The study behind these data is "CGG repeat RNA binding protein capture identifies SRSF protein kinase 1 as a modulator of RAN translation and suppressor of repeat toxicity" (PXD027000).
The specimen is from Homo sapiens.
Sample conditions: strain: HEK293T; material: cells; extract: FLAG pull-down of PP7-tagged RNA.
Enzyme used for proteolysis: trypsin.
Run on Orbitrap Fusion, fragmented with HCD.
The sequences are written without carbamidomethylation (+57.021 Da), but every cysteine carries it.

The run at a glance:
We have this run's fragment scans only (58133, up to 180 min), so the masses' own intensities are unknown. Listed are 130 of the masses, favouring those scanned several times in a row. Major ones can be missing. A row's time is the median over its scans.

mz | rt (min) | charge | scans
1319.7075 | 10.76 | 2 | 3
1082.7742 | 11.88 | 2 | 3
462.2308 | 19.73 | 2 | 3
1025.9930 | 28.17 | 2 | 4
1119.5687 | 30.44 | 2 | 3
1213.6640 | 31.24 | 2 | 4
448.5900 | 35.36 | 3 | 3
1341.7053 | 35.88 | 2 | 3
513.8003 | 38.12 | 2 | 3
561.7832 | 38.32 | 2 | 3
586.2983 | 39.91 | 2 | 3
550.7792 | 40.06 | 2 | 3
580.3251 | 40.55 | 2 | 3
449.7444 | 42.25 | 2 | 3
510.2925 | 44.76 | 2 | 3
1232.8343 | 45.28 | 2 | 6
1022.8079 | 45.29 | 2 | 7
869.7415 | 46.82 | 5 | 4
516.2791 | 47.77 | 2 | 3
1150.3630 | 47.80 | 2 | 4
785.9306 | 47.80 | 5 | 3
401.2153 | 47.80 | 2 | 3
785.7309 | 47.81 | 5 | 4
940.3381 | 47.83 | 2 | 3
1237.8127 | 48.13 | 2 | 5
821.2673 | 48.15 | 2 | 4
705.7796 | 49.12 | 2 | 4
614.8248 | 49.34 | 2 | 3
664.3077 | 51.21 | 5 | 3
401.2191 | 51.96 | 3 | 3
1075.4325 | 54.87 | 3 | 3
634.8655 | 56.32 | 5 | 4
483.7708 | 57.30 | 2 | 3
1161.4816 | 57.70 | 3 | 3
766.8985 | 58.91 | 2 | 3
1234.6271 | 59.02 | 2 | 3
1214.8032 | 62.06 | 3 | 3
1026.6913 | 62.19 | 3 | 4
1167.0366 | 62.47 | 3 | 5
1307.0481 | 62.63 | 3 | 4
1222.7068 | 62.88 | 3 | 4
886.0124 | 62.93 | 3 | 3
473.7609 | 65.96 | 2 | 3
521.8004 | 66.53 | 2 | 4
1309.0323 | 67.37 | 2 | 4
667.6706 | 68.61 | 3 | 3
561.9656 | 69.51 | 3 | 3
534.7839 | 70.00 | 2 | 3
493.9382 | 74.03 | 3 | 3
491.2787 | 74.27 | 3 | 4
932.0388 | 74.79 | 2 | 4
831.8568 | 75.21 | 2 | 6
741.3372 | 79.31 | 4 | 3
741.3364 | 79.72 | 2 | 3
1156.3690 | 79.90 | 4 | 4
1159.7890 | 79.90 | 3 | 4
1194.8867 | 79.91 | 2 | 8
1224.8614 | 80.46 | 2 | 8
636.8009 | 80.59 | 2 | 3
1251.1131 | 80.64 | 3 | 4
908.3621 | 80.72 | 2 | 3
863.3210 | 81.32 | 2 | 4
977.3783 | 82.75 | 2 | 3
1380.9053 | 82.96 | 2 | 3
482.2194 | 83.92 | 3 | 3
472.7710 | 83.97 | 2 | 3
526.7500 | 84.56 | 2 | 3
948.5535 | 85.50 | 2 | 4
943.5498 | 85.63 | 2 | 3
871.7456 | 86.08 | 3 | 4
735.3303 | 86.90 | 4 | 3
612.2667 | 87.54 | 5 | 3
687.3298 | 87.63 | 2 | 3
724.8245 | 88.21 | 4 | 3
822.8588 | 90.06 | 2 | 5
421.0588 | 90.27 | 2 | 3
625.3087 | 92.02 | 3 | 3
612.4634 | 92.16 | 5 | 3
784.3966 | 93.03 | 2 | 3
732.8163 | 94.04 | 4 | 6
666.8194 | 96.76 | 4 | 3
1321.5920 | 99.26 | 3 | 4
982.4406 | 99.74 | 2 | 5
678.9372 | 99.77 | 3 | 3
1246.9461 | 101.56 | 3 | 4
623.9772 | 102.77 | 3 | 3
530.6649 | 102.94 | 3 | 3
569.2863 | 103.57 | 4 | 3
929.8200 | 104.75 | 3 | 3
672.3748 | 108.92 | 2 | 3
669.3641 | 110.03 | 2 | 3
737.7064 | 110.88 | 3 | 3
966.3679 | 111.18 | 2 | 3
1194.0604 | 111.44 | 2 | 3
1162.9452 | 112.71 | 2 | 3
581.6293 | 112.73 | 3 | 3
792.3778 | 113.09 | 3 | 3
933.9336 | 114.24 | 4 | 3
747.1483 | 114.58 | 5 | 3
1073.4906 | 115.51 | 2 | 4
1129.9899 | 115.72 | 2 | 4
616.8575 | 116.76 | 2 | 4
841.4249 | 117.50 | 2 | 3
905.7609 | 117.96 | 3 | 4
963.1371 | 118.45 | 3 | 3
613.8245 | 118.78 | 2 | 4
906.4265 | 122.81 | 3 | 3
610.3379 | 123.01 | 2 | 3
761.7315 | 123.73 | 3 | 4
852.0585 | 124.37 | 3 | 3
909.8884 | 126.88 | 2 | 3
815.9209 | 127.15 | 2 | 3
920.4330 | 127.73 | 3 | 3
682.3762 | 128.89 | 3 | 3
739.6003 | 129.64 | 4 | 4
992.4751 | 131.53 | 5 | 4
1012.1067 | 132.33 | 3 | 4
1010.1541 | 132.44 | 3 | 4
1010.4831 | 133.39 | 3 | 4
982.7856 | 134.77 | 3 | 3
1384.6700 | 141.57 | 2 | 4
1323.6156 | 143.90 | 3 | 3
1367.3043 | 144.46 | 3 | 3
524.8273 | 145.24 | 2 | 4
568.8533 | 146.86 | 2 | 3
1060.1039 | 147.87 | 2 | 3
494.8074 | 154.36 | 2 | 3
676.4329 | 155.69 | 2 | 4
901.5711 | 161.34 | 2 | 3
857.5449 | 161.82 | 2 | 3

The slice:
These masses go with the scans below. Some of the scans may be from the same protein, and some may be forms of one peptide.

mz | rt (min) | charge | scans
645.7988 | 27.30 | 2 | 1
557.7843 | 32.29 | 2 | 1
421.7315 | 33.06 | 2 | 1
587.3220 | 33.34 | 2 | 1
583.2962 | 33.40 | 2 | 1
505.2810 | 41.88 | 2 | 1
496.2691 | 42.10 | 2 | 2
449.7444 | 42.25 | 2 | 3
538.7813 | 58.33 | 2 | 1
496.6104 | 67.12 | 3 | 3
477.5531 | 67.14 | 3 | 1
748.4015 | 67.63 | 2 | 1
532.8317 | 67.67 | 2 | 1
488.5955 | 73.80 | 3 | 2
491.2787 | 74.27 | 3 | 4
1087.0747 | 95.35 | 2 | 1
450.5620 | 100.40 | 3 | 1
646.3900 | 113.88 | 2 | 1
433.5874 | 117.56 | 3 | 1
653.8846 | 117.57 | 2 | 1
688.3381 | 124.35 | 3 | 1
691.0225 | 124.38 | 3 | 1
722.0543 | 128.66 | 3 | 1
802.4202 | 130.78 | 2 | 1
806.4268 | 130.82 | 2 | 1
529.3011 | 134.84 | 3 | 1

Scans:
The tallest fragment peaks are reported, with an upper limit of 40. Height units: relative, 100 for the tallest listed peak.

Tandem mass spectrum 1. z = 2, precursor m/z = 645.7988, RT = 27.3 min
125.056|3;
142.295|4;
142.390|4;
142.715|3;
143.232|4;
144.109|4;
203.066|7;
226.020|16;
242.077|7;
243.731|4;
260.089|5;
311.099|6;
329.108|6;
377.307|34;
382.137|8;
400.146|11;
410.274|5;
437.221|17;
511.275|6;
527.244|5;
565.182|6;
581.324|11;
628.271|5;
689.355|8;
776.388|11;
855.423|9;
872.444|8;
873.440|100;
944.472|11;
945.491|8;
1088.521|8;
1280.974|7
Hits:
#1 SDGSAPSTSTASSK(+8) - fairly confident
From: RNA-binding protein 15 (RBM15, Q96T37)
Fragment ions:
125.056|3 = unknown;
142.295|4 = unknown;
142.390|4 = unknown;
142.715|3 = unknown;
143.232|4 = unknown;
144.109|4 = unknown;
203.066|7 = b_2;
226.020|16 = unknown;
242.077|7 = b_3-H2O;
243.731|4 = unknown;
260.089|5 = b_3;
311.099|6 = unknown;
329.108|6 = b_4-H2O;
377.307|34 = unknown;
382.137|8 = unknown;
400.146|11 = b_5-H2O;
410.274|5 = unknown;
437.221|17 = y_9++;
511.275|6 = unknown;
527.244|5 = unknown;
565.182|6 = unknown;
581.324|11 = unknown;
628.271|5 = unknown;
689.355|8 = y_7;
776.388|11 = y_8;
855.423|9 = y_9-H2O;
872.444|8 = unknown;
873.440|100 = y_9;
944.472|11 = y_10;
945.491|8 = unknown;
1088.521|8 = y_12;
1280.974|7 = unknown

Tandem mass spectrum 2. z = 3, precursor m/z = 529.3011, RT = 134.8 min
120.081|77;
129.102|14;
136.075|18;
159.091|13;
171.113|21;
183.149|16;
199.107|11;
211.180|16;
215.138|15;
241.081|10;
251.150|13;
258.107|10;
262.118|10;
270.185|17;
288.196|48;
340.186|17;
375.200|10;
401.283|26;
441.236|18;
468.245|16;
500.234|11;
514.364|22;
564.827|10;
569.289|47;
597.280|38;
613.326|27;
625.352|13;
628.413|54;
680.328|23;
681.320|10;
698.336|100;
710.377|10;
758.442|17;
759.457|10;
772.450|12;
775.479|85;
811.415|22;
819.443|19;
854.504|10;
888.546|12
Hits:
#1 TPLEQEIFNLLHK(+4) - confident
From: U3 small nucleolar RNA-associated protein 14 homolog A (UTP14A, Q9BVJ6) (or a close relative)
Fragment ions:
120.081|77 = imm F;
129.102|14 = unknown;
136.075|18 = unknown;
159.091|13 = unknown;
171.113|21 = a_2;
183.149|16 = unknown;
199.107|11 = b_2;
211.180|16 = unknown;
215.138|15 = unknown;
241.081|10 = unknown;
251.150|13 = internal LH;
258.107|10 = internal EQ;
262.118|10 = internal FN;
270.185|17 = y_2-H2O;
288.196|48 = y_2;
340.186|17 = internal PLE;
375.200|10 = internal IFN;
401.283|26 = y_3;
441.236|18 = b_4;
468.245|16 = internal PLEQ;
500.234|11 = internal LEQE;
514.364|22 = y_4;
564.827|10 = y_9-NH3++;
569.289|47 = b_5;
597.280|38 = unknown;
613.326|27 = unknown;
625.352|13 = unknown;
628.413|54 = y_5;
680.328|23 = b_6-H2O;
681.320|10 = b_6-NH3;
698.336|100 = b_6;
710.377|10 = unknown;
758.442|17 = y_6-NH3;
759.457|10 = unknown;
772.450|12 = unknown;
775.479|85 = y_6;
811.415|22 = b_7;
819.443|19 = unknown;
854.504|10 = unknown;
888.546|12 = y_7

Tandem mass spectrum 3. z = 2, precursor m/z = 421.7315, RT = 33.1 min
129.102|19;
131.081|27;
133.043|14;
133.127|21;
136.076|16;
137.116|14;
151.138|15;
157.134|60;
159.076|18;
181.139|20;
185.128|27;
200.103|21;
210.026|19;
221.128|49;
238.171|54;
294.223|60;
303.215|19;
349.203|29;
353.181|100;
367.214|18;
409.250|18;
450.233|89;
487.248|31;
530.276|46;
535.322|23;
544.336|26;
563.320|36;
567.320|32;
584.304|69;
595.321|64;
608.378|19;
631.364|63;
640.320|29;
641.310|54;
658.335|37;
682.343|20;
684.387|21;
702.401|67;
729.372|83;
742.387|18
Hits:
#1 LAQYESK(+4) - confident
From: Elongation factor 1-beta (EEF1B2, P24534)
Fragment ions:
129.102|19 = unknown;
131.081|27 = unknown;
133.043|14 = unknown;
133.127|21 = y_1-H2O;
136.076|16 = imm Y;
137.116|14 = unknown;
151.138|15 = y_1;
157.134|60 = a_2;
159.076|18 = unknown;
181.139|20 = unknown;
185.128|27 = b_2;
200.103|21 = unknown;
210.026|19 = unknown;
221.128|49 = unknown;
238.171|54 = y_2;
294.223|60 = unknown;
303.215|19 = unknown;
349.203|29 = y_3-H2O;
353.181|100 = unknown;
367.214|18 = y_3;
409.250|18 = unknown;
450.233|89 = unknown;
487.248|31 = unknown;
530.276|46 = y_4;
535.322|23 = unknown;
544.336|26 = unknown;
563.320|36 = unknown;
567.320|32 = unknown;
584.304|69 = unknown;
595.321|64 = unknown;
608.378|19 = unknown;
631.364|63 = unknown;
640.320|29 = y_5-H2O;
641.310|54 = y_5-NH3;
658.335|37 = y_5;
682.343|20 = unknown;
684.387|21 = unknown;
702.401|67 = unknown;
729.372|83 = y_6;
742.387|18 = unknown

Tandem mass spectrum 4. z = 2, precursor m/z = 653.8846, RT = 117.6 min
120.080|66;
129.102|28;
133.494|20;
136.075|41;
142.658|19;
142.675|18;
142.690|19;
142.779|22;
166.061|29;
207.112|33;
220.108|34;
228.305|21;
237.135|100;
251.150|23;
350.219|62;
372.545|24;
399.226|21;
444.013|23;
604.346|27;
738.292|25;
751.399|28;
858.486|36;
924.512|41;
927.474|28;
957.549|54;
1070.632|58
Hits:
#1 VHLVGIDIFTGK(+8) - fairly confident
From: Eukaryotic translation initiation factor 5A-1 (EIF5A, P63241) (or a close relative)
Fragment ions:
120.080|66 = imm F;
129.102|28 = unknown;
133.494|20 = unknown;
136.075|41 = unknown;
142.658|19 = unknown;
142.675|18 = unknown;
142.690|19 = unknown;
142.779|22 = unknown;
166.061|29 = unknown;
207.112|33 = unknown;
220.108|34 = unknown;
228.305|21 = unknown;
237.135|100 = b_2;
251.150|23 = internal HL;
350.219|62 = b_3;
372.545|24 = unknown;
399.226|21 = internal GIDI;
444.013|23 = unknown;
604.346|27 = y_11++;
738.292|25 = unknown;
751.399|28 = unknown;
858.486|36 = y_8;
924.512|41 = unknown;
927.474|28 = unknown;
957.549|54 = y_9;
1070.632|58 = y_10

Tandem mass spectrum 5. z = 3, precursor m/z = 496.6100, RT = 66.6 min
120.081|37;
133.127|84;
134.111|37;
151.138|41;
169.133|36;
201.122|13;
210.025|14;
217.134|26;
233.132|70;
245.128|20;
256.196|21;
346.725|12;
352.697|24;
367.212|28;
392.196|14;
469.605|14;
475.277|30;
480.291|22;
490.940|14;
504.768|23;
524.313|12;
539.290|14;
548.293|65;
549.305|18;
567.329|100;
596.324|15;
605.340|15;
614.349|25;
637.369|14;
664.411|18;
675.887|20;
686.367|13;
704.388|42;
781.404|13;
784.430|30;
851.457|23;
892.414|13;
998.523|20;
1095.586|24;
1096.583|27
Hits:
#1 M(ox)IK(+4)PFFHSLSEK(+4) - confident
From: Thioredoxin (TXN, P10599)
Fragment ions:
120.081|37 = imm F;
133.127|84 = y_1-H2O;
134.111|37 = y_1-NH3;
151.138|41 = y_1;
169.133|36 = unknown;
201.122|13 = internal SL;
210.025|14 = unknown;
217.134|26 = internal PF-CO;
233.132|70 = a_2;
245.128|20 = internal PF;
256.196|21 = unknown;
346.725|12 = unknown;
352.697|24 = y_6++;
367.212|28 = y_3;
392.196|14 = internal PFF;
469.605|14 = unknown;
475.277|30 = precursor-CH4SO+++;
480.291|22 = unknown;
490.940|14 = precursor-NH3+++;
504.768|23 = b_8++;
524.313|12 = internal K(+4)PFF;
539.290|14 = y_9-H2O++;
548.293|65 = y_9++;
549.305|18 = unknown;
567.329|100 = y_5;
596.324|15 = unknown;
605.340|15 = unknown;
614.349|25 = y_10++;
637.369|14 = b_5;
664.411|18 = unknown;
675.887|20 = unknown;
686.367|13 = unknown;
704.388|42 = y_6;
781.404|13 = unknown;
784.430|30 = b_6;
851.457|23 = y_7;
892.414|13 = unknown;
998.523|20 = y_8;
1095.586|24 = y_9;
1096.583|27 = y_9 isotope

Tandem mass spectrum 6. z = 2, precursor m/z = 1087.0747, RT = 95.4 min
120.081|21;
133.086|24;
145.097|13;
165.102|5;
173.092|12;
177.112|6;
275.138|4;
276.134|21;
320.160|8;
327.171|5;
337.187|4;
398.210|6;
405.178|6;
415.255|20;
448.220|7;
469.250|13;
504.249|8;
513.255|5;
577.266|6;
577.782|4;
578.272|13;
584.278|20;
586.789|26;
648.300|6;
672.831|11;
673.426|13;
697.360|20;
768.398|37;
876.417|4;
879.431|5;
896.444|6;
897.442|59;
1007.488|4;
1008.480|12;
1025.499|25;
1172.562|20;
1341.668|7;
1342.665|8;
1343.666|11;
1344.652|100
Hits:
#1 VK(+8)QIESK(+8)TAFQEALDAAGDK(+8) - fairly confident
From: Thioredoxin (TXN, P10599)
Fragment ions:
120.081|21 = imm F;
133.086|24 = unknown;
145.097|13 = internal TA-CO;
165.102|5 = unknown;
173.092|12 = internal TA;
177.112|6 = unknown;
275.138|4 = unknown;
276.134|21 = internal FQ;
320.160|8 = internal TAF;
327.171|5 = y_3;
337.187|4 = unknown;
398.210|6 = y_4;
405.178|6 = internal FQE;
415.255|20 = unknown;
448.220|7 = internal TAFQ;
469.250|13 = y_5;
504.249|8 = y_10-H2O++;
513.255|5 = y_10++;
577.266|6 = unknown;
577.782|4 = y_11-H2O++;
578.272|13 = y_11-NH3++;
584.278|20 = y_6;
586.789|26 = y_11++;
648.300|6 = unknown;
672.831|11 = y_13++;
673.426|13 = unknown;
697.360|20 = y_7;
768.398|37 = y_8;
876.417|4 = unknown;
879.431|5 = y_9-H2O;
896.444|6 = unknown;
897.442|59 = y_9;
1007.488|4 = y_10-H2O;
1008.480|12 = y_10-NH3;
1025.499|25 = y_10;
1172.562|20 = y_11;
1341.668|7 = unknown;
1342.665|8 = unknown;
1343.666|11 = unknown;
1344.652|100 = y_13

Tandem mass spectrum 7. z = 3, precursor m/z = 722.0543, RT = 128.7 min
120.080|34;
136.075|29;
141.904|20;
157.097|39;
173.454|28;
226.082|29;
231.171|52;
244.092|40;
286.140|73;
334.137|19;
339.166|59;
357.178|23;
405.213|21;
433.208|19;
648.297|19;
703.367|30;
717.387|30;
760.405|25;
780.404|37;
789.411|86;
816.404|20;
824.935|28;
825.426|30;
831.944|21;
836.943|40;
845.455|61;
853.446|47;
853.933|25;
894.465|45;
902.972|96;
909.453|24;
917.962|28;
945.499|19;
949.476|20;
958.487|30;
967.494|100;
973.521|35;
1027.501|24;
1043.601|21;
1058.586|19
Hits:
#1 VGEFSGANK(+8)EK(+8)LEATINELV - fairly confident
From: Thioredoxin (TXN, P10599)
Fragment ions:
120.080|34 = imm F;
136.075|29 = unknown;
141.904|20 = unknown;
157.097|39 = b_2;
173.454|28 = unknown;
226.082|29 = internal NE-H2O;
231.171|52 = y_2;
244.092|40 = internal NE;
286.140|73 = b_3;
334.137|19 = internal GEF;
339.166|59 = internal INE-H2O;
357.178|23 = internal INE;
405.213|21 = a_4;
433.208|19 = b_4;
648.297|19 = b_7;
703.367|30 = b_13++;
717.387|30 = unknown;
760.405|25 = unknown;
780.404|37 = b_15-H2O++;
789.411|86 = b_15++;
816.404|20 = unknown;
824.935|28 = unknown;
825.426|30 = unknown;
831.944|21 = unknown;
836.943|40 = b_16-H2O++;
845.455|61 = unknown;
853.446|47 = unknown;
853.933|25 = unknown;
894.465|45 = b_17-NH3++;
902.972|96 = b_17++;
909.453|24 = unknown;
917.962|28 = unknown;
945.499|19 = unknown;
949.476|20 = unknown;
958.487|30 = b_18-H2O++;
967.494|100 = b_18++;
973.521|35 = unknown;
1027.501|24 = b_10;
1043.601|21 = unknown;
1058.586|19 = unknown

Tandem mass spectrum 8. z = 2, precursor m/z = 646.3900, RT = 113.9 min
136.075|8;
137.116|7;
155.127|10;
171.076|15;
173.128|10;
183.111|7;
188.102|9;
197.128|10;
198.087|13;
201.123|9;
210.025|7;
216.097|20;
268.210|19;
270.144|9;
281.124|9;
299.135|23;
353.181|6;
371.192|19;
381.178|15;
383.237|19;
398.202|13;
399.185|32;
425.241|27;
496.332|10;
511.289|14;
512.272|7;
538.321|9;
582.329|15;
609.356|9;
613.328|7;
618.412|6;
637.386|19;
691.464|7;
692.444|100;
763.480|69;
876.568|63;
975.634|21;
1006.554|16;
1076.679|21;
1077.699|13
Hits:
#1 QSTVLAPVIDLK(+8) - confident
From: Splicing factor 45 (RBM17, Q96I25)
Fragment ions:
136.075|8 = unknown;
137.116|7 = y_1-H2O;
155.127|10 = y_1;
171.076|15 = unknown;
173.128|10 = internal TV-CO;
183.111|7 = internal TV-H2O;
188.102|9 = a_2;
197.128|10 = internal PV;
198.087|13 = b_2-H2O;
201.123|9 = internal TV;
210.025|7 = unknown;
216.097|20 = b_2;
268.210|19 = y_2;
270.144|9 = unknown;
281.124|9 = unknown;
299.135|23 = b_3-H2O;
353.181|6 = unknown;
371.192|19 = unknown;
381.178|15 = unknown;
383.237|19 = y_3;
398.202|13 = b_4-H2O;
399.185|32 = b_4-NH3;
425.241|27 = internal PVID;
496.332|10 = y_4;
511.289|14 = b_5-H2O;
512.272|7 = b_5-NH3;
538.321|9 = internal PVIDL;
582.329|15 = b_6-H2O;
609.356|9 = unknown;
613.328|7 = unknown;
618.412|6 = unknown;
637.386|19 = precursor-H2O++;
691.464|7 = unknown;
692.444|100 = y_6;
763.480|69 = y_7;
876.568|63 = y_8;
975.634|21 = y_9;
1006.554|16 = b_10-H2O;
1076.679|21 = y_10;
1077.699|13 = unknown

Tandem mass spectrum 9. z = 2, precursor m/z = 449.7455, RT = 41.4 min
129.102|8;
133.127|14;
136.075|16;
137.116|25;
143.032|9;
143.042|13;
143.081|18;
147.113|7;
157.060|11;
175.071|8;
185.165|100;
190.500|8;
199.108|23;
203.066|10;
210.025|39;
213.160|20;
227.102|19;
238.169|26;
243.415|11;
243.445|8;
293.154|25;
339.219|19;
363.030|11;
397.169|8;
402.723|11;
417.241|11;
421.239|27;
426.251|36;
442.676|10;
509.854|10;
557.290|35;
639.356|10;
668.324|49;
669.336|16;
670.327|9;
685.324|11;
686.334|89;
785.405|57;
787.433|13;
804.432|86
Hits:
#1 IVEMSTSK(+4) - confident
From: Eukaryotic translation initiation factor 5A-1 (EIF5A, P63241) (or a close relative)
Fragment ions:
129.102|8 = unknown;
133.127|14 = y_1-H2O;
136.075|16 = unknown;
137.116|25 = unknown;
143.032|9 = unknown;
143.042|13 = unknown;
143.081|18 = unknown;
147.113|7 = unknown;
157.060|11 = unknown;
175.071|8 = unknown;
185.165|100 = a_2;
190.500|8 = unknown;
199.108|23 = unknown;
203.066|10 = unknown;
210.025|39 = unknown;
213.160|20 = b_2;
227.102|19 = unknown;
238.169|26 = y_2;
243.415|11 = unknown;
243.445|8 = unknown;
293.154|25 = unknown;
339.219|19 = y_3;
363.030|11 = unknown;
397.169|8 = unknown;
402.723|11 = unknown;
417.241|11 = unknown;
421.239|27 = unknown;
426.251|36 = y_4;
442.676|10 = unknown;
509.854|10 = unknown;
557.290|35 = y_5;
639.356|10 = unknown;
668.324|49 = y_6-H2O;
669.336|16 = unknown;
670.327|9 = unknown;
685.324|11 = unknown;
686.334|89 = y_6;
785.405|57 = y_7;
787.433|13 = unknown;
804.432|86 = unknown

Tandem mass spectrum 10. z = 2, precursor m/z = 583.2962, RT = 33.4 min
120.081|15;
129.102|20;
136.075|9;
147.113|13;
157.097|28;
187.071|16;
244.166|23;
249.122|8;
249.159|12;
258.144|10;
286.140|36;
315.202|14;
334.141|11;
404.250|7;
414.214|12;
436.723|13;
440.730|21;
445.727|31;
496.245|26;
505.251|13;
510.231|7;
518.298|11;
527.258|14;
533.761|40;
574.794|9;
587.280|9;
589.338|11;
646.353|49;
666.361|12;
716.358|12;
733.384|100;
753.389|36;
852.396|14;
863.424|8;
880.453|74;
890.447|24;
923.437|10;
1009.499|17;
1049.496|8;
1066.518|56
Hits:
#1 VGEFSGANKEK - confident
From: Thioredoxin (TXN, P10599)
Fragment ions:
120.081|15 = imm F;
129.102|20 = a_2;
136.075|9 = unknown;
147.113|13 = y_1;
157.097|28 = b_2;
187.071|16 = internal GE;
244.166|23 = unknown;
249.122|8 = unknown;
249.159|12 = unknown;
258.144|10 = a_3;
286.140|36 = b_3;
315.202|14 = unknown;
334.141|11 = internal GEF;
404.250|7 = y_3;
414.214|12 = unknown;
436.723|13 = unknown;
440.730|21 = y_8++;
445.727|31 = b_9++;
496.245|26 = y_9-H2O++;
505.251|13 = y_9++;
510.231|7 = unknown;
518.298|11 = y_4;
527.258|14 = unknown;
533.761|40 = y_10++;
574.794|9 = unknown;
587.280|9 = unknown;
589.338|11 = unknown;
646.353|49 = y_6;
666.361|12 = unknown;
716.358|12 = y_7-NH3;
733.384|100 = y_7;
753.389|36 = unknown;
852.396|14 = unknown;
863.424|8 = y_8-NH3;
880.453|74 = y_8;
890.447|24 = unknown;
923.437|10 = unknown;
1009.499|17 = y_9;
1049.496|8 = y_10-NH3;
1066.518|56 = y_10
Likely also present: IYHSHVDAPK (2+, m/z 583.80): 244.166 -> y_2 | 315.202 -> y_3 | 414.214 -> b_3 | 666.361 -> y_6 | 753.389 -> y_7 | 852.396 -> b_7 | 890.447 -> y_8 | 923.437 -> b_8

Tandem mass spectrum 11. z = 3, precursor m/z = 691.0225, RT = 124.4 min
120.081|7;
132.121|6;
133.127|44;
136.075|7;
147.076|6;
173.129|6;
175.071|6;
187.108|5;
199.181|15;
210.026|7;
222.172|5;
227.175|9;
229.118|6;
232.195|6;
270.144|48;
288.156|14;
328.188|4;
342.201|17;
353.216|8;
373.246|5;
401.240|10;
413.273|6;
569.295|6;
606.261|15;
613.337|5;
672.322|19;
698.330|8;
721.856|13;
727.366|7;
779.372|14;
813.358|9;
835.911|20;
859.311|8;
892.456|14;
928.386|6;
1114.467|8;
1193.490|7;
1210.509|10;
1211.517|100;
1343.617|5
Hits:
#1 SSILLDVK(+4)PWDDETDMAK(+4) - confident
From: Elongation factor 1-beta (EEF1B2, P24534)
Fragment ions:
120.081|7 = unknown;
132.121|6 = unknown;
133.127|44 = y_1-H2O;
136.075|7 = unknown;
147.076|6 = a_2;
173.129|6 = unknown;
175.071|6 = b_2;
187.108|5 = unknown;
199.181|15 = internal IL-CO;
210.026|7 = unknown;
222.172|5 = y_2;
227.175|9 = internal IL;
229.118|6 = internal LD;
232.195|6 = internal VK(+4);
270.144|48 = b_3-H2O;
288.156|14 = b_3;
328.188|4 = internal LDV;
342.201|17 = internal LLD;
353.216|8 = y_3;
373.246|5 = a_4;
401.240|10 = b_4;
413.273|6 = unknown;
569.295|6 = y_5;
606.261|15 = y_10++;
613.337|5 = unknown;
672.322|19 = y_11++;
698.330|8 = y_6;
721.856|13 = y_12++;
727.366|7 = unknown;
779.372|14 = y_13++;
813.358|9 = y_7;
835.911|20 = y_14++;
859.311|8 = unknown;
892.456|14 = y_15++;
928.386|6 = y_8;
1114.467|8 = y_9;
1193.490|7 = y_10-H2O;
1210.509|10 = unknown;
1211.517|100 = y_10;
1343.617|5 = y_11

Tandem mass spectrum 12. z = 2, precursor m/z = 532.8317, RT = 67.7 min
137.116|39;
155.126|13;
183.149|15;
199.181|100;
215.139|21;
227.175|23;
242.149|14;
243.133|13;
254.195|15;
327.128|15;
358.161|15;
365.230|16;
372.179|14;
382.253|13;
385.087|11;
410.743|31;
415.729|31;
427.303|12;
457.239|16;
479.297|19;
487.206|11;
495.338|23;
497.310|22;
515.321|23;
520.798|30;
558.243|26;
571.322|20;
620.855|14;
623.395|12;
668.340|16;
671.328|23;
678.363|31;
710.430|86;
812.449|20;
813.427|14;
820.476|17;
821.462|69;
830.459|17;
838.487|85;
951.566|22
Hits:
#1 LLQSQLQVK(+8) - confident
From: Splicing factor 45 (RBM17, Q96I25)
Fragment ions:
137.116|39 = y_1-H2O;
155.126|13 = y_1;
183.149|15 = unknown;
199.181|100 = a_2;
215.139|21 = unknown;
227.175|23 = b_2;
242.149|14 = internal LQ;
243.133|13 = unknown;
254.195|15 = y_2;
327.128|15 = unknown;
358.161|15 = unknown;
365.230|16 = y_3-NH3;
372.179|14 = unknown;
382.253|13 = y_3;
385.087|11 = unknown;
410.743|31 = y_7-H2O++;
415.729|31 = unknown;
427.303|12 = unknown;
457.239|16 = internal LQSQ;
479.297|19 = unknown;
487.206|11 = unknown;
495.338|23 = y_4;
497.310|22 = unknown;
515.321|23 = unknown;
520.798|30 = unknown;
558.243|26 = unknown;
571.322|20 = unknown;
620.855|14 = unknown;
623.395|12 = y_5;
668.340|16 = unknown;
671.328|23 = unknown;
678.363|31 = unknown;
710.430|86 = y_6;
812.449|20 = unknown;
813.427|14 = unknown;
820.476|17 = y_7-H2O;
821.462|69 = y_7-NH3;
830.459|17 = unknown;
838.487|85 = y_7;
951.566|22 = y_8

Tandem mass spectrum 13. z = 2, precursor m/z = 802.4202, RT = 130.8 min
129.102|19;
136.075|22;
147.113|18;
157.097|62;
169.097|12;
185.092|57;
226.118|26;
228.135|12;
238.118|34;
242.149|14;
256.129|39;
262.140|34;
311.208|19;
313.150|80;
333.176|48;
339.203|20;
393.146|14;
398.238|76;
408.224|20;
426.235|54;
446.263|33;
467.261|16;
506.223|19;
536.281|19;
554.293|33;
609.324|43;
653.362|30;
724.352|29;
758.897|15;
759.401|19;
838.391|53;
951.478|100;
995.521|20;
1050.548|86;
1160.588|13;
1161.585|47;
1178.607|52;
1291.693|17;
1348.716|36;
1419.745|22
Hits:
#1 SPAGLQVLNDYLADK - confident
From: Elongation factor 1-beta (EEF1B2, P24534)
Fragment ions:
129.102|19 = y_1-H2O;
136.075|22 = imm Y;
147.113|18 = y_1;
157.097|62 = a_2;
169.097|12 = internal PA;
185.092|57 = b_2;
226.118|26 = internal PAG;
228.135|12 = a_3;
238.118|34 = b_3-H2O;
242.149|14 = internal LQ;
256.129|39 = b_3;
262.140|34 = y_2;
311.208|19 = unknown;
313.150|80 = b_4;
333.176|48 = y_3;
339.203|20 = internal PAGL;
393.146|14 = unknown;
398.238|76 = a_5;
408.224|20 = b_5-H2O;
426.235|54 = b_5;
446.263|33 = y_4;
467.261|16 = internal PAGLQ;
506.223|19 = internal LNDY;
536.281|19 = b_6-H2O;
554.293|33 = b_6;
609.324|43 = y_5;
653.362|30 = b_7;
724.352|29 = y_6;
758.897|15 = y_14++;
759.401|19 = y_14++ isotope;
838.391|53 = y_7;
951.478|100 = y_8;
995.521|20 = b_10;
1050.548|86 = y_9;
1160.588|13 = y_10-H2O;
1161.585|47 = y_10-NH3;
1178.607|52 = y_10;
1291.693|17 = y_11;
1348.716|36 = y_12;
1419.745|22 = y_13

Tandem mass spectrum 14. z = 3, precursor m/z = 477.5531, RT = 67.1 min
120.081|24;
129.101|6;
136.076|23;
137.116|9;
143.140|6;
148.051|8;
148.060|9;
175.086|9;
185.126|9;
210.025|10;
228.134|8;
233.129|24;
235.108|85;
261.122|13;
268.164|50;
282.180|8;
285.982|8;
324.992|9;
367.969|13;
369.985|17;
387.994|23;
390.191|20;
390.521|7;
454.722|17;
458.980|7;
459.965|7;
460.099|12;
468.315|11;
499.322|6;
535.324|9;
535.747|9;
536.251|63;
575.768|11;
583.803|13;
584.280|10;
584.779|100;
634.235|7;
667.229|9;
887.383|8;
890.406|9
Hits:
#1 DFPYEEDSR(+10)PR(+10) - confident
From: Splicing factor 45 (RBM17, Q96I25)
Fragment ions:
120.081|24 = imm F;
129.101|6 = unknown;
136.076|23 = imm Y;
137.116|9 = unknown;
143.140|6 = unknown;
148.051|8 = unknown;
148.060|9 = unknown;
175.086|9 = unknown;
185.126|9 = y_1;
210.025|10 = unknown;
228.134|8 = unknown;
233.129|24 = internal PY-CO;
235.108|85 = a_2;
261.122|13 = internal PY;
268.164|50 = y_4++;
282.180|8 = y_2;
285.982|8 = unknown;
324.992|9 = unknown;
367.969|13 = unknown;
369.985|17 = unknown;
387.994|23 = unknown;
390.191|20 = y_9+++;
390.521|7 = unknown;
454.722|17 = y_7++;
458.980|7 = unknown;
459.965|7 = unknown;
460.099|12 = unknown;
468.315|11 = unknown;
499.322|6 = unknown;
535.324|9 = y_4;
535.747|9 = unknown;
536.251|63 = y_8++;
575.768|11 = y_9-H2O++;
583.803|13 = unknown;
584.280|10 = unknown;
584.779|100 = y_9++;
634.235|7 = internal PYEED;
667.229|9 = unknown;
887.383|8 = unknown;
890.406|9 = unknown

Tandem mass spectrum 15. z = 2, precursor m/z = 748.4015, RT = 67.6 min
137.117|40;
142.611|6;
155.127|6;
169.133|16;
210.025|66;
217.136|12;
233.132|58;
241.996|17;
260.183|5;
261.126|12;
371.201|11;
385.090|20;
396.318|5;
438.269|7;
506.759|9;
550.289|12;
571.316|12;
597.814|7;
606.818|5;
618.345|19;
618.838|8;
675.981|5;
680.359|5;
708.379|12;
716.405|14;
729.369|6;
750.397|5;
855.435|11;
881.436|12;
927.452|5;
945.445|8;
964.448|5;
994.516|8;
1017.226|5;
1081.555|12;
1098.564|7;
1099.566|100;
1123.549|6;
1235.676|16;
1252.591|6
Hits:
#1 M(ox)IK(+8)PFFHSLSEK(+8) - confident
From: Thioredoxin (TXN, P10599)
Fragment ions:
137.117|40 = y_1-H2O;
142.611|6 = unknown;
155.127|6 = y_1;
169.133|16 = unknown;
210.025|66 = unknown;
217.136|12 = unknown;
233.132|58 = a_2;
241.996|17 = unknown;
260.183|5 = unknown;
261.126|12 = b_2;
371.201|11 = y_3;
385.090|20 = unknown;
396.318|5 = unknown;
438.269|7 = unknown;
506.759|9 = b_8++;
550.289|12 = y_9++;
571.316|12 = y_5;
597.814|7 = b_10-H2O++;
606.818|5 = b_10++;
618.345|19 = y_10++;
618.838|8 = unknown;
675.981|5 = unknown;
680.359|5 = unknown;
708.379|12 = y_6;
716.405|14 = precursor-CH4SO++;
729.369|6 = internal PFFHSL;
750.397|5 = unknown;
855.435|11 = y_7;
881.436|12 = unknown;
927.452|5 = unknown;
945.445|8 = unknown;
964.448|5 = unknown;
994.516|8 = b_8-H2O;
1017.226|5 = unknown;
1081.555|12 = y_9-H2O;
1098.564|7 = unknown;
1099.566|100 = y_9;
1123.549|6 = unknown;
1235.676|16 = y_10;
1252.591|6 = unknown

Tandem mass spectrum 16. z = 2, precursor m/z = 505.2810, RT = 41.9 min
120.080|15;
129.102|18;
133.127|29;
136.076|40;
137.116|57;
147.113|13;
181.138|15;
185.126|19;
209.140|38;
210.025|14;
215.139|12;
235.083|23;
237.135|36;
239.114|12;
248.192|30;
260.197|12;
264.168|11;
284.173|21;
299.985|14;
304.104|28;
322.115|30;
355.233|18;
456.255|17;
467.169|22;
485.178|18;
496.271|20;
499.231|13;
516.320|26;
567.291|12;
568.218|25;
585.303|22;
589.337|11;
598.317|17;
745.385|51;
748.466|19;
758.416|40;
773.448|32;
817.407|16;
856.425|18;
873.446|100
Hits:
#1 K(+8)DNQFLAR(+10) - confident
From: Nucleolar protein 14 (NOP14, P78316)
Fragment ions:
120.080|15 = imm F;
129.102|18 = unknown;
133.127|29 = unknown;
136.076|40 = unknown;
137.116|57 = unknown;
147.113|13 = unknown;
181.138|15 = unknown;
185.126|19 = y_1;
209.140|38 = unknown;
210.025|14 = unknown;
215.139|12 = unknown;
235.083|23 = unknown;
237.135|36 = unknown;
239.114|12 = b_4-NH3++;
248.192|30 = unknown;
260.197|12 = unknown;
264.168|11 = unknown;
284.173|21 = unknown;
299.985|14 = unknown;
304.104|28 = unknown;
322.115|30 = unknown;
355.233|18 = unknown;
456.255|17 = unknown;
467.169|22 = unknown;
485.178|18 = unknown;
496.271|20 = precursor-H2O++;
499.231|13 = unknown;
516.320|26 = y_4;
567.291|12 = unknown;
568.218|25 = unknown;
585.303|22 = unknown;
589.337|11 = unknown;
598.317|17 = unknown;
745.385|51 = unknown;
748.466|19 = unknown;
758.416|40 = y_6;
773.448|32 = unknown;
817.407|16 = unknown;
856.425|18 = y_7-NH3;
873.446|100 = y_7

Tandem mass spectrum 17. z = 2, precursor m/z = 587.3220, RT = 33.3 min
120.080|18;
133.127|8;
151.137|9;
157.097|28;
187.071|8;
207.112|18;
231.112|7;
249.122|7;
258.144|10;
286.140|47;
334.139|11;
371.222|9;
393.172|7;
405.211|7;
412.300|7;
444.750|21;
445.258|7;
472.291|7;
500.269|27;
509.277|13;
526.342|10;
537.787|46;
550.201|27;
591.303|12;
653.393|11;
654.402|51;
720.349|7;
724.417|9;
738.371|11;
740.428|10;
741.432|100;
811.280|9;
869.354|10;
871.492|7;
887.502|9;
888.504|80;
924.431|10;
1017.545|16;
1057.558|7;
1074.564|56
Compared with scan 10, the neutral mass is about 8.05 Da heavier. Recurring here: that scan's b_2 and b_3. Shifted by that mass: scan 10's y_3 to 412.300, y_4 to 526.342, y_6 to 654.402, y_7 to 741.432, y_8 to 888.504.
Hits:
#1 VGEFSGANK(+4)EK(+4) - confident
From: Thioredoxin (TXN, P10599)
Fragment ions:
120.080|18 = imm F;
133.127|8 = y_1-H2O;
151.137|9 = y_1;
157.097|28 = b_2;
187.071|8 = internal GE;
207.112|18 = unknown;
231.112|7 = unknown;
249.122|7 = unknown;
258.144|10 = a_3;
286.140|47 = b_3;
334.139|11 = internal GEF;
371.222|9 = y_7++;
393.172|7 = unknown;
405.211|7 = unknown;
412.300|7 = y_3;
444.750|21 = y_8++;
445.258|7 = unknown;
472.291|7 = unknown;
500.269|27 = y_9-H2O++;
509.277|13 = y_9++;
526.342|10 = y_4;
537.787|46 = y_10++;
550.201|27 = unknown;
591.303|12 = unknown;
653.393|11 = unknown;
654.402|51 = y_6;
720.349|7 = unknown;
724.417|9 = unknown;
738.371|11 = unknown;
740.428|10 = unknown;
741.432|100 = y_7;
811.280|9 = unknown;
869.354|10 = unknown;
871.492|7 = unknown;
887.502|9 = unknown;
888.504|80 = y_8;
924.431|10 = unknown;
1017.545|16 = y_9;
1057.558|7 = unknown;
1074.564|56 = y_10

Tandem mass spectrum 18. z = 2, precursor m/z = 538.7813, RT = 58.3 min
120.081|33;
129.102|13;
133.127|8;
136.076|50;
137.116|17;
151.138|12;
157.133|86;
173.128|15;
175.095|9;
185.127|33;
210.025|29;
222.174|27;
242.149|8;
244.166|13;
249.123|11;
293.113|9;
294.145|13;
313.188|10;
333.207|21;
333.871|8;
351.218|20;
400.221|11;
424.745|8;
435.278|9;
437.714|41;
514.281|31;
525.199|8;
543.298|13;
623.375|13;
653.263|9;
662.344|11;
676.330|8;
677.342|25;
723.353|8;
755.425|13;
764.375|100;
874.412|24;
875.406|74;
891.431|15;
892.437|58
Hits:
#1 ALQSYYEAK(+4) - confident
From: U3 small nucleolar RNA-associated protein 14 homolog A (UTP14A, Q9BVJ6) (or a close relative)
Fragment ions:
120.081|33 = unknown;
129.102|13 = unknown;
133.127|8 = y_1-H2O;
136.076|50 = imm Y;
137.116|17 = unknown;
151.138|12 = y_1;
157.133|86 = a_2;
173.128|15 = unknown;
175.095|9 = unknown;
185.127|33 = b_2;
210.025|29 = unknown;
222.174|27 = y_2;
242.149|8 = internal LQ;
244.166|13 = unknown;
249.123|11 = unknown;
293.113|9 = internal YE;
294.145|13 = unknown;
313.188|10 = b_3;
333.207|21 = y_3-H2O;
333.871|8 = unknown;
351.218|20 = y_3;
400.221|11 = b_4;
424.745|8 = unknown;
435.278|9 = unknown;
437.714|41 = y_7-H2O++;
514.281|31 = y_4;
525.199|8 = unknown;
543.298|13 = unknown;
623.375|13 = unknown;
653.263|9 = unknown;
662.344|11 = unknown;
676.330|8 = unknown;
677.342|25 = y_5;
723.353|8 = unknown;
755.425|13 = unknown;
764.375|100 = y_6;
874.412|24 = y_7-H2O;
875.406|74 = y_7-NH3;
891.431|15 = unknown;
892.437|58 = y_7

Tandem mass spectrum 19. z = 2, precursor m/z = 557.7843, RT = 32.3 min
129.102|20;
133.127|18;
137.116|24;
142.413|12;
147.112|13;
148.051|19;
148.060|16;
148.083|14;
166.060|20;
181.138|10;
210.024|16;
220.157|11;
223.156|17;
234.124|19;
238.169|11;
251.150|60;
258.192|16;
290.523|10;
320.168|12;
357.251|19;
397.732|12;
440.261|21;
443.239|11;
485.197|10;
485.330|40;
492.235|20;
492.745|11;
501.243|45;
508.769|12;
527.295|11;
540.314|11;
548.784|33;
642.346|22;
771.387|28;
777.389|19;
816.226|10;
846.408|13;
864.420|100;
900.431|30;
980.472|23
Hits:
#1 LHSYSSPSTK(+8) - confident
From: RNA-binding protein 15 (RBM15, Q96T37)
Fragment ions:
129.102|20 = unknown;
133.127|18 = unknown;
137.116|24 = y_1-H2O;
142.413|12 = unknown;
147.112|13 = unknown;
148.051|19 = unknown;
148.060|16 = unknown;
148.083|14 = unknown;
166.060|20 = unknown;
181.138|10 = unknown;
210.024|16 = unknown;
220.157|11 = unknown;
223.156|17 = a_2;
234.124|19 = unknown;
238.169|11 = unknown;
251.150|60 = b_2;
258.192|16 = unknown;
290.523|10 = unknown;
320.168|12 = b_3-H2O;
357.251|19 = unknown;
397.732|12 = unknown;
440.261|21 = y_4;
443.239|11 = unknown;
485.197|10 = unknown;
485.330|40 = unknown;
492.235|20 = y_9-H2O++;
492.745|11 = unknown;
501.243|45 = b_4;
508.769|12 = unknown;
527.295|11 = y_5;
540.314|11 = unknown;
548.784|33 = precursor-H2O++;
642.346|22 = unknown;
771.387|28 = unknown;
777.389|19 = y_7;
816.226|10 = unknown;
846.408|13 = y_8-H2O;
864.420|100 = y_8;
900.431|30 = unknown;
980.472|23 = unknown

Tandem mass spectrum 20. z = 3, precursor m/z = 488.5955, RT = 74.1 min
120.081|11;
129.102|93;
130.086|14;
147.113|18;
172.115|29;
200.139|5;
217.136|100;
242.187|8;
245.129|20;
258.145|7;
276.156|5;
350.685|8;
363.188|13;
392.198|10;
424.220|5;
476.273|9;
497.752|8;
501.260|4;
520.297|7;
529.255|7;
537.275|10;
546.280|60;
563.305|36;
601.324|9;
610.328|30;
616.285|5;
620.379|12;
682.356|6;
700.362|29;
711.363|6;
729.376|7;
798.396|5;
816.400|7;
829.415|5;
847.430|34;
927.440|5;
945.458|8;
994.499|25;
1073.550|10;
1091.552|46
Hits:
#1 MIKPFFHSLSEK - confident
From: Thioredoxin (TXN, P10599)
Fragment ions:
120.081|11 = imm F;
129.102|93 = y_1-H2O;
130.086|14 = y_1-NH3;
147.113|18 = y_1;
172.115|29 = unknown;
200.139|5 = unknown;
217.136|100 = a_2;
242.187|8 = internal IK;
245.129|20 = b_2;
258.145|7 = y_2-H2O;
276.156|5 = y_2;
350.685|8 = y_6++;
363.188|13 = y_3;
392.198|10 = internal PFF;
424.220|5 = y_7++;
476.273|9 = y_4;
497.752|8 = y_8++;
501.260|4 = unknown;
520.297|7 = unknown;
529.255|7 = internal PFFH;
537.275|10 = y_9-H2O++;
546.280|60 = y_9++;
563.305|36 = y_5;
601.324|9 = y_10-H2O++;
610.328|30 = y_10++;
616.285|5 = internal PFFHS;
620.379|12 = unknown;
682.356|6 = y_6-H2O;
700.362|29 = y_6;
711.363|6 = unknown;
729.376|7 = internal PFFHSL;
798.396|5 = unknown;
816.400|7 = unknown;
829.415|5 = y_7-H2O;
847.430|34 = y_7;
927.440|5 = unknown;
945.458|8 = unknown;
994.499|25 = y_8;
1073.550|10 = y_9-H2O;
1091.552|46 = y_9

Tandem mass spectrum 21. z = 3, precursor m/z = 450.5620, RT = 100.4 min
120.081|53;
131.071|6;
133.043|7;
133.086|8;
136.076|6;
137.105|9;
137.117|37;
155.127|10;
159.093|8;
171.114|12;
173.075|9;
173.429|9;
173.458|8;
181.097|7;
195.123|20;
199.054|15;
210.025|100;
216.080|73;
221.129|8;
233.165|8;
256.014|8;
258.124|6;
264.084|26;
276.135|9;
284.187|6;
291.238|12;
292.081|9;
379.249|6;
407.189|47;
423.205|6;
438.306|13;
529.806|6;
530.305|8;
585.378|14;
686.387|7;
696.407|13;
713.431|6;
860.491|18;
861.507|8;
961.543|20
Hits:
#1 CMPTFQFFK(+8)K(+8) - confident
From: Thioredoxin (TXN, P10599)
Fragment ions:
120.081|53 = imm F;
131.071|6 = unknown;
133.043|7 = a_1;
133.086|8 = unknown;
136.076|6 = unknown;
137.105|9 = unknown;
137.117|37 = y_1-H2O;
155.127|10 = y_1;
159.093|8 = unknown;
171.114|12 = unknown;
173.075|9 = unknown;
173.429|9 = unknown;
173.458|8 = unknown;
181.097|7 = unknown;
195.123|20 = unknown;
199.054|15 = unknown;
210.025|100 = unknown;
216.080|73 = unknown;
221.129|8 = unknown;
233.165|8 = unknown;
256.014|8 = unknown;
258.124|6 = unknown;
264.084|26 = a_2;
276.135|9 = unknown;
284.187|6 = unknown;
291.238|12 = y_2;
292.081|9 = b_2;
379.249|6 = unknown;
407.189|47 = unknown;
423.205|6 = internal FQF;
438.306|13 = y_3;
529.806|6 = y_8++;
530.305|8 = y_8++ isotope;
585.378|14 = y_4;
686.387|7 = unknown;
696.407|13 = y_5-NH3;
713.431|6 = y_5;
860.491|18 = y_6;
861.507|8 = unknown;
961.543|20 = y_7

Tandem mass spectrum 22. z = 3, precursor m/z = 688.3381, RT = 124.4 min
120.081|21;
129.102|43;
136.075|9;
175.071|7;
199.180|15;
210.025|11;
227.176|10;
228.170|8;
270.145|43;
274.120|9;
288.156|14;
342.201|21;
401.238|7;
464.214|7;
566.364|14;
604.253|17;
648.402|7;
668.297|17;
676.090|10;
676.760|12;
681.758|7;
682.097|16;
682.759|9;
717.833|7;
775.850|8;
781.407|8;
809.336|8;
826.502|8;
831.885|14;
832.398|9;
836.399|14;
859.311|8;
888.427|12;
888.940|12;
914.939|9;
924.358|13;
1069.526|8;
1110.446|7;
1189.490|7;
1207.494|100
Compared with scan 11, this peptide measures about 8.05 Da lighter. The peaks in common include that scan's b_2, b_3 and b_4. Shifted by that mass, divided by the ion's charge: scan 11's y_11++ to 668.297, y_12++ to 717.833, y_14++ to 831.885, y_15++ to 888.427.
Hits:
#1 SSILLDVKPWDDETDMAK - confident
From: Elongation factor 1-beta (EEF1B2, P24534)
Fragment ions:
120.081|21 = unknown;
129.102|43 = y_1-H2O;
136.075|9 = unknown;
175.071|7 = b_2;
199.180|15 = internal IL-CO;
210.025|11 = unknown;
227.176|10 = internal IL;
228.170|8 = internal VK;
270.145|43 = b_3-H2O;
274.120|9 = unknown;
288.156|14 = b_3;
342.201|21 = internal LLD;
401.238|7 = b_4;
464.214|7 = y_4;
566.364|14 = unknown;
604.253|17 = y_10++;
648.402|7 = unknown;
668.297|17 = y_11++;
676.090|10 = unknown;
676.760|12 = unknown;
681.758|7 = unknown;
682.097|16 = unknown;
682.759|9 = unknown;
717.833|7 = y_12++;
775.850|8 = unknown;
781.407|8 = unknown;
809.336|8 = y_7;
826.502|8 = unknown;
831.885|14 = y_14++;
832.398|9 = unknown;
836.399|14 = unknown;
859.311|8 = unknown;
888.427|12 = y_15++;
888.940|12 = unknown;
914.939|9 = unknown;
924.358|13 = y_8;
1069.526|8 = unknown;
1110.446|7 = y_9;
1189.490|7 = y_10-H2O;
1207.494|100 = y_10

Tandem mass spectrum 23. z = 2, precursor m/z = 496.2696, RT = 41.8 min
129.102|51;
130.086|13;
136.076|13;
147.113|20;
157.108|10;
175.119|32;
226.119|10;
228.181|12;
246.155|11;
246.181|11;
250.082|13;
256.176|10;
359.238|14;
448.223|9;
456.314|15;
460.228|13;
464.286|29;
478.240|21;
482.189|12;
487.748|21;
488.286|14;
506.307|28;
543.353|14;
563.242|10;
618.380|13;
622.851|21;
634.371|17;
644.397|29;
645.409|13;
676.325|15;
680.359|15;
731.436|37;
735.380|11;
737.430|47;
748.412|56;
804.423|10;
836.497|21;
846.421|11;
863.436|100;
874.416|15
Hits:
#1 KDNQFLAR - confident
From: Nucleolar protein 14 (NOP14, P78316)
Fragment ions:
129.102|51 = unknown;
130.086|13 = unknown;
136.076|13 = unknown;
147.113|20 = unknown;
157.108|10 = y_1-H2O;
175.119|32 = y_1;
226.119|10 = b_2-H2O;
228.181|12 = unknown;
246.155|11 = y_2;
246.181|11 = unknown;
250.082|13 = unknown;
256.176|10 = unknown;
359.238|14 = y_3;
448.223|9 = unknown;
456.314|15 = unknown;
460.228|13 = unknown;
464.286|29 = unknown;
478.240|21 = unknown;
482.189|12 = unknown;
487.748|21 = unknown;
488.286|14 = unknown;
506.307|28 = y_4;
543.353|14 = unknown;
563.242|10 = unknown;
618.380|13 = unknown;
622.851|21 = unknown;
634.371|17 = y_5;
644.397|29 = unknown;
645.409|13 = unknown;
676.325|15 = unknown;
680.359|15 = unknown;
731.436|37 = unknown;
735.380|11 = unknown;
737.430|47 = unknown;
748.412|56 = y_6;
804.423|10 = unknown;
836.497|21 = unknown;
846.421|11 = unknown;
863.436|100 = y_7;
874.416|15 = unknown

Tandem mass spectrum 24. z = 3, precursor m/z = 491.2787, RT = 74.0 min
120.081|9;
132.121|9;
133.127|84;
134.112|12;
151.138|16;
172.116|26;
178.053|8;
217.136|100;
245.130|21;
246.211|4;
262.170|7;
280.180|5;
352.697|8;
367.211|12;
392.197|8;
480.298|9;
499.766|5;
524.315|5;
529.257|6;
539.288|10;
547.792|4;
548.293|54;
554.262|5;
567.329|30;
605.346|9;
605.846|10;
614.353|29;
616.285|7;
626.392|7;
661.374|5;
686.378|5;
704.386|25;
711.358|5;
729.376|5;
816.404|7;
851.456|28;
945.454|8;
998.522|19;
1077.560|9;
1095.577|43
Relative to scan 5, the neutral mass is about 15.99 Da lighter. The peaks in common include that scan's y_5, y_6, y_6++, y_7, y_8, y_9, y_9++ and y_10++.
Hits:
#1 MIK(+4)PFFHSLSEK(+4) - confident
From: Thioredoxin (TXN, P10599)
Fragment ions:
120.081|9 = imm F;
132.121|9 = unknown;
133.127|84 = y_1-H2O;
134.112|12 = y_1-NH3;
151.138|16 = y_1;
172.116|26 = unknown;
178.053|8 = unknown;
217.136|100 = a_2;
245.130|21 = b_2;
246.211|4 = internal IK(+4);
262.170|7 = y_2-H2O;
280.180|5 = y_2;
352.697|8 = y_6++;
367.211|12 = y_3;
392.197|8 = internal PFF;
480.298|9 = y_4;
499.766|5 = y_8++;
524.315|5 = internal K(+4)PFF;
529.257|6 = internal PFFH;
539.288|10 = y_9-H2O++;
547.792|4 = unknown;
548.293|54 = y_9++;
554.262|5 = unknown;
567.329|30 = y_5;
605.346|9 = y_10-H2O++;
605.846|10 = y_10-H2O++ isotope;
614.353|29 = y_10++;
616.285|7 = internal PFFHS;
626.392|7 = unknown;
661.374|5 = unknown;
686.378|5 = y_6-H2O;
704.386|25 = y_6;
711.358|5 = unknown;
729.376|5 = internal PFFHSL;
816.404|7 = unknown;
851.456|28 = y_7;
945.454|8 = unknown;
998.522|19 = y_8;
1077.560|9 = y_9-H2O;
1095.577|43 = y_9

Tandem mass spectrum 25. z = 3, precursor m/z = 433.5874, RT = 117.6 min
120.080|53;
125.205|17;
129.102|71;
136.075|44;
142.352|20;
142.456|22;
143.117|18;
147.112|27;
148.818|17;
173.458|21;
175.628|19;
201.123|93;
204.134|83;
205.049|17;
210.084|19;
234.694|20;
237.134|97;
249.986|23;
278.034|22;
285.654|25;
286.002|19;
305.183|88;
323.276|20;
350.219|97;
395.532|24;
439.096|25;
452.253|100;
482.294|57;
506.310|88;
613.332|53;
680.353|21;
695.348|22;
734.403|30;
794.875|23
Hits:
#1 VHLVGIDIFTGK - confident
From: Eukaryotic translation initiation factor 5A-1 (EIF5A, P63241) (or a close relative)
Fragment ions:
120.080|53 = imm F;
125.205|17 = unknown;
129.102|71 = y_1-H2O;
136.075|44 = unknown;
142.352|20 = unknown;
142.456|22 = unknown;
143.117|18 = unknown;
147.112|27 = y_1;
148.818|17 = unknown;
173.458|21 = unknown;
175.628|19 = unknown;
201.123|93 = unknown;
204.134|83 = y_2;
205.049|17 = unknown;
210.084|19 = unknown;
234.694|20 = unknown;
237.134|97 = b_2;
249.986|23 = unknown;
278.034|22 = unknown;
285.654|25 = unknown;
286.002|19 = unknown;
305.183|88 = y_3;
323.276|20 = unknown;
350.219|97 = b_3;
395.532|24 = unknown;
439.096|25 = unknown;
452.253|100 = y_4;
482.294|57 = unknown;
506.310|88 = b_5;
613.332|53 = unknown;
680.353|21 = y_6;
695.348|22 = unknown;
734.403|30 = unknown;
794.875|23 = unknown

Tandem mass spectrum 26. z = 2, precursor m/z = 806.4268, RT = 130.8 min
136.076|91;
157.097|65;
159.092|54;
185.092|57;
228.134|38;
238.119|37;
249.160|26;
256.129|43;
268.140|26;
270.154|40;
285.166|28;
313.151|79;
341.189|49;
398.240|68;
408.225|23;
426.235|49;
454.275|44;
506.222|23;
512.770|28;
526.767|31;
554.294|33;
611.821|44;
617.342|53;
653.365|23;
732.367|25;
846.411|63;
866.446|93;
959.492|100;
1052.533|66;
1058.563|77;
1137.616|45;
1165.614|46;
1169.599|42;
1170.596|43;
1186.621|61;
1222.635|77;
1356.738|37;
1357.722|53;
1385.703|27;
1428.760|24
Against scan 13, this peptide measures about 8.01 Da heavier. The peaks in common include scan 13's b_2, b_3, b_4, b_5, b_6 and b_7. Moved by the same mass: scan 13's y_2 to 270.154, y_3 to 341.189, y_4 to 454.275, y_5 to 617.342, y_6 to 732.367.
Hits:
#1 SPAGLQVLNDYLADK(+8) - confident
From: Elongation factor 1-beta (EEF1B2, P24534)
Fragment ions:
136.076|91 = imm Y;
157.097|65 = a_2;
159.092|54 = unknown;
185.092|57 = b_2;
228.134|38 = a_3;
238.119|37 = b_3-H2O;
249.160|26 = unknown;
256.129|43 = b_3;
268.140|26 = unknown;
270.154|40 = y_2;
285.166|28 = unknown;
313.151|79 = b_4;
341.189|49 = y_3;
398.240|68 = a_5;
408.225|23 = b_5-H2O;
426.235|49 = b_5;
454.275|44 = y_4;
506.222|23 = internal LNDY;
512.770|28 = unknown;
526.767|31 = unknown;
554.294|33 = b_6;
611.821|44 = unknown;
617.342|53 = y_5;
653.365|23 = b_7;
732.367|25 = y_6;
846.411|63 = y_7;
866.446|93 = unknown;
959.492|100 = y_8;
1052.533|66 = unknown;
1058.563|77 = y_9;
1137.616|45 = unknown;
1165.614|46 = unknown;
1169.599|42 = y_10-NH3;
1170.596|43 = y_10-NH3 isotope;
1186.621|61 = y_10;
1222.635|77 = unknown;
1356.738|37 = y_12;
1357.722|53 = unknown;
1385.703|27 = unknown;
1428.760|24 = unknown

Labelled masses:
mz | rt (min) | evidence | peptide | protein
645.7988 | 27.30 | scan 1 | SDGSAPSTSTASSK(+8) | RBM15
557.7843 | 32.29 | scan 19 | LHSYSSPSTK(+8) | RBM15
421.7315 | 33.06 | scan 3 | LAQYESK(+4) | EEF1B2
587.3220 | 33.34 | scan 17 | VGEFSGANK(+4)EK(+4) | TXN
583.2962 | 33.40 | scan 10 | VGEFSGANKEK | TXN
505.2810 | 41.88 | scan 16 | K(+8)DNQFLAR(+10) | NOP14
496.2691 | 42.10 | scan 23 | KDNQFLAR | NOP14
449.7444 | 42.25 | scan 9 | IVEMSTSK(+4) | EIF5A (or a close relative)
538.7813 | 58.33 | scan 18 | ALQSYYEAK(+4) | UTP14A (or a close relative)
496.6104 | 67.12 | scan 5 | M(ox)IK(+4)PFFHSLSEK(+4) | TXN
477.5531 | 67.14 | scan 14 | DFPYEEDSR(+10)PR(+10) | RBM17
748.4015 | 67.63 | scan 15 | M(ox)IK(+8)PFFHSLSEK(+8) | TXN
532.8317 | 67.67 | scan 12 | LLQSQLQVK(+8) | RBM17
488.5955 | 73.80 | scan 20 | MIKPFFHSLSEK | TXN
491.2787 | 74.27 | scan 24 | MIK(+4)PFFHSLSEK(+4) | TXN
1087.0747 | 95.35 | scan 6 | VK(+8)QIESK(+8)TAFQEALDAAGDK(+8) | TXN
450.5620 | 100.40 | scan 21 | CMPTFQFFK(+8)K(+8) | TXN
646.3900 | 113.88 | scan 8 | QSTVLAPVIDLK(+8) | RBM17
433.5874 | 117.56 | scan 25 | VHLVGIDIFTGK | EIF5A (or a close relative)
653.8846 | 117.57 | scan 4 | VHLVGIDIFTGK(+8) | EIF5A (or a close relative)
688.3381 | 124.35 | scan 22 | SSILLDVKPWDDETDMAK | EEF1B2
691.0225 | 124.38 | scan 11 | SSILLDVK(+4)PWDDETDMAK(+4) | EEF1B2
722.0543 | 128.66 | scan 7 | VGEFSGANK(+8)EK(+8)LEATINELV | TXN
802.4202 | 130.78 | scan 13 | SPAGLQVLNDYLADK | EEF1B2
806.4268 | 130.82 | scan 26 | SPAGLQVLNDYLADK(+8) | EEF1B2
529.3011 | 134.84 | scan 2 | TPLEQEIFNLLHK(+4) | UTP14A (or a close relative)

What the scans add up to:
- Scans 1 and 19: 2 peptides of RNA-binding protein 15 (RBM15, Q96T37). These scans cover residues 123-132 and 749-762 of its 977 residues.
- Scans 2 and 18: 2 peptides of U3 small nucleolar RNA-associated protein 14 homolog A (UTP14A, Q9BVJ6). These scans cover residues 182-194 and 232-240 of its 771 residues. Each could also come from a close relative.
- Scans 3, 11, 13, 22 and 26: 3 peptides of Elongation factor 1-beta (EEF1B2, P24534). These scans cover residues 8-22, 123-129 and 140-157 of its 225 residues.
- Scans 4, 9 and 25: 2 peptides of Eukaryotic translation initiation factor 5A-1 (EIF5A, P63241). These scans cover residues 40-47 and 56-67 of its 154 residues. Each could also come from a close relative.
- Scans 5, 6, 7, 10, 15, 17, 20, 21 and 24: 5 peptides of Thioredoxin (TXN, P10599). These scans cover residues 2-21, 37-48, 73-82 and 86-105 of its 105 residues.
- Scans 8, 12 and 14: 3 peptides of Splicing factor 45 (RBM17, Q96I25). These scans cover residues 25-33, 47-58 and 191-201 of its 401 residues.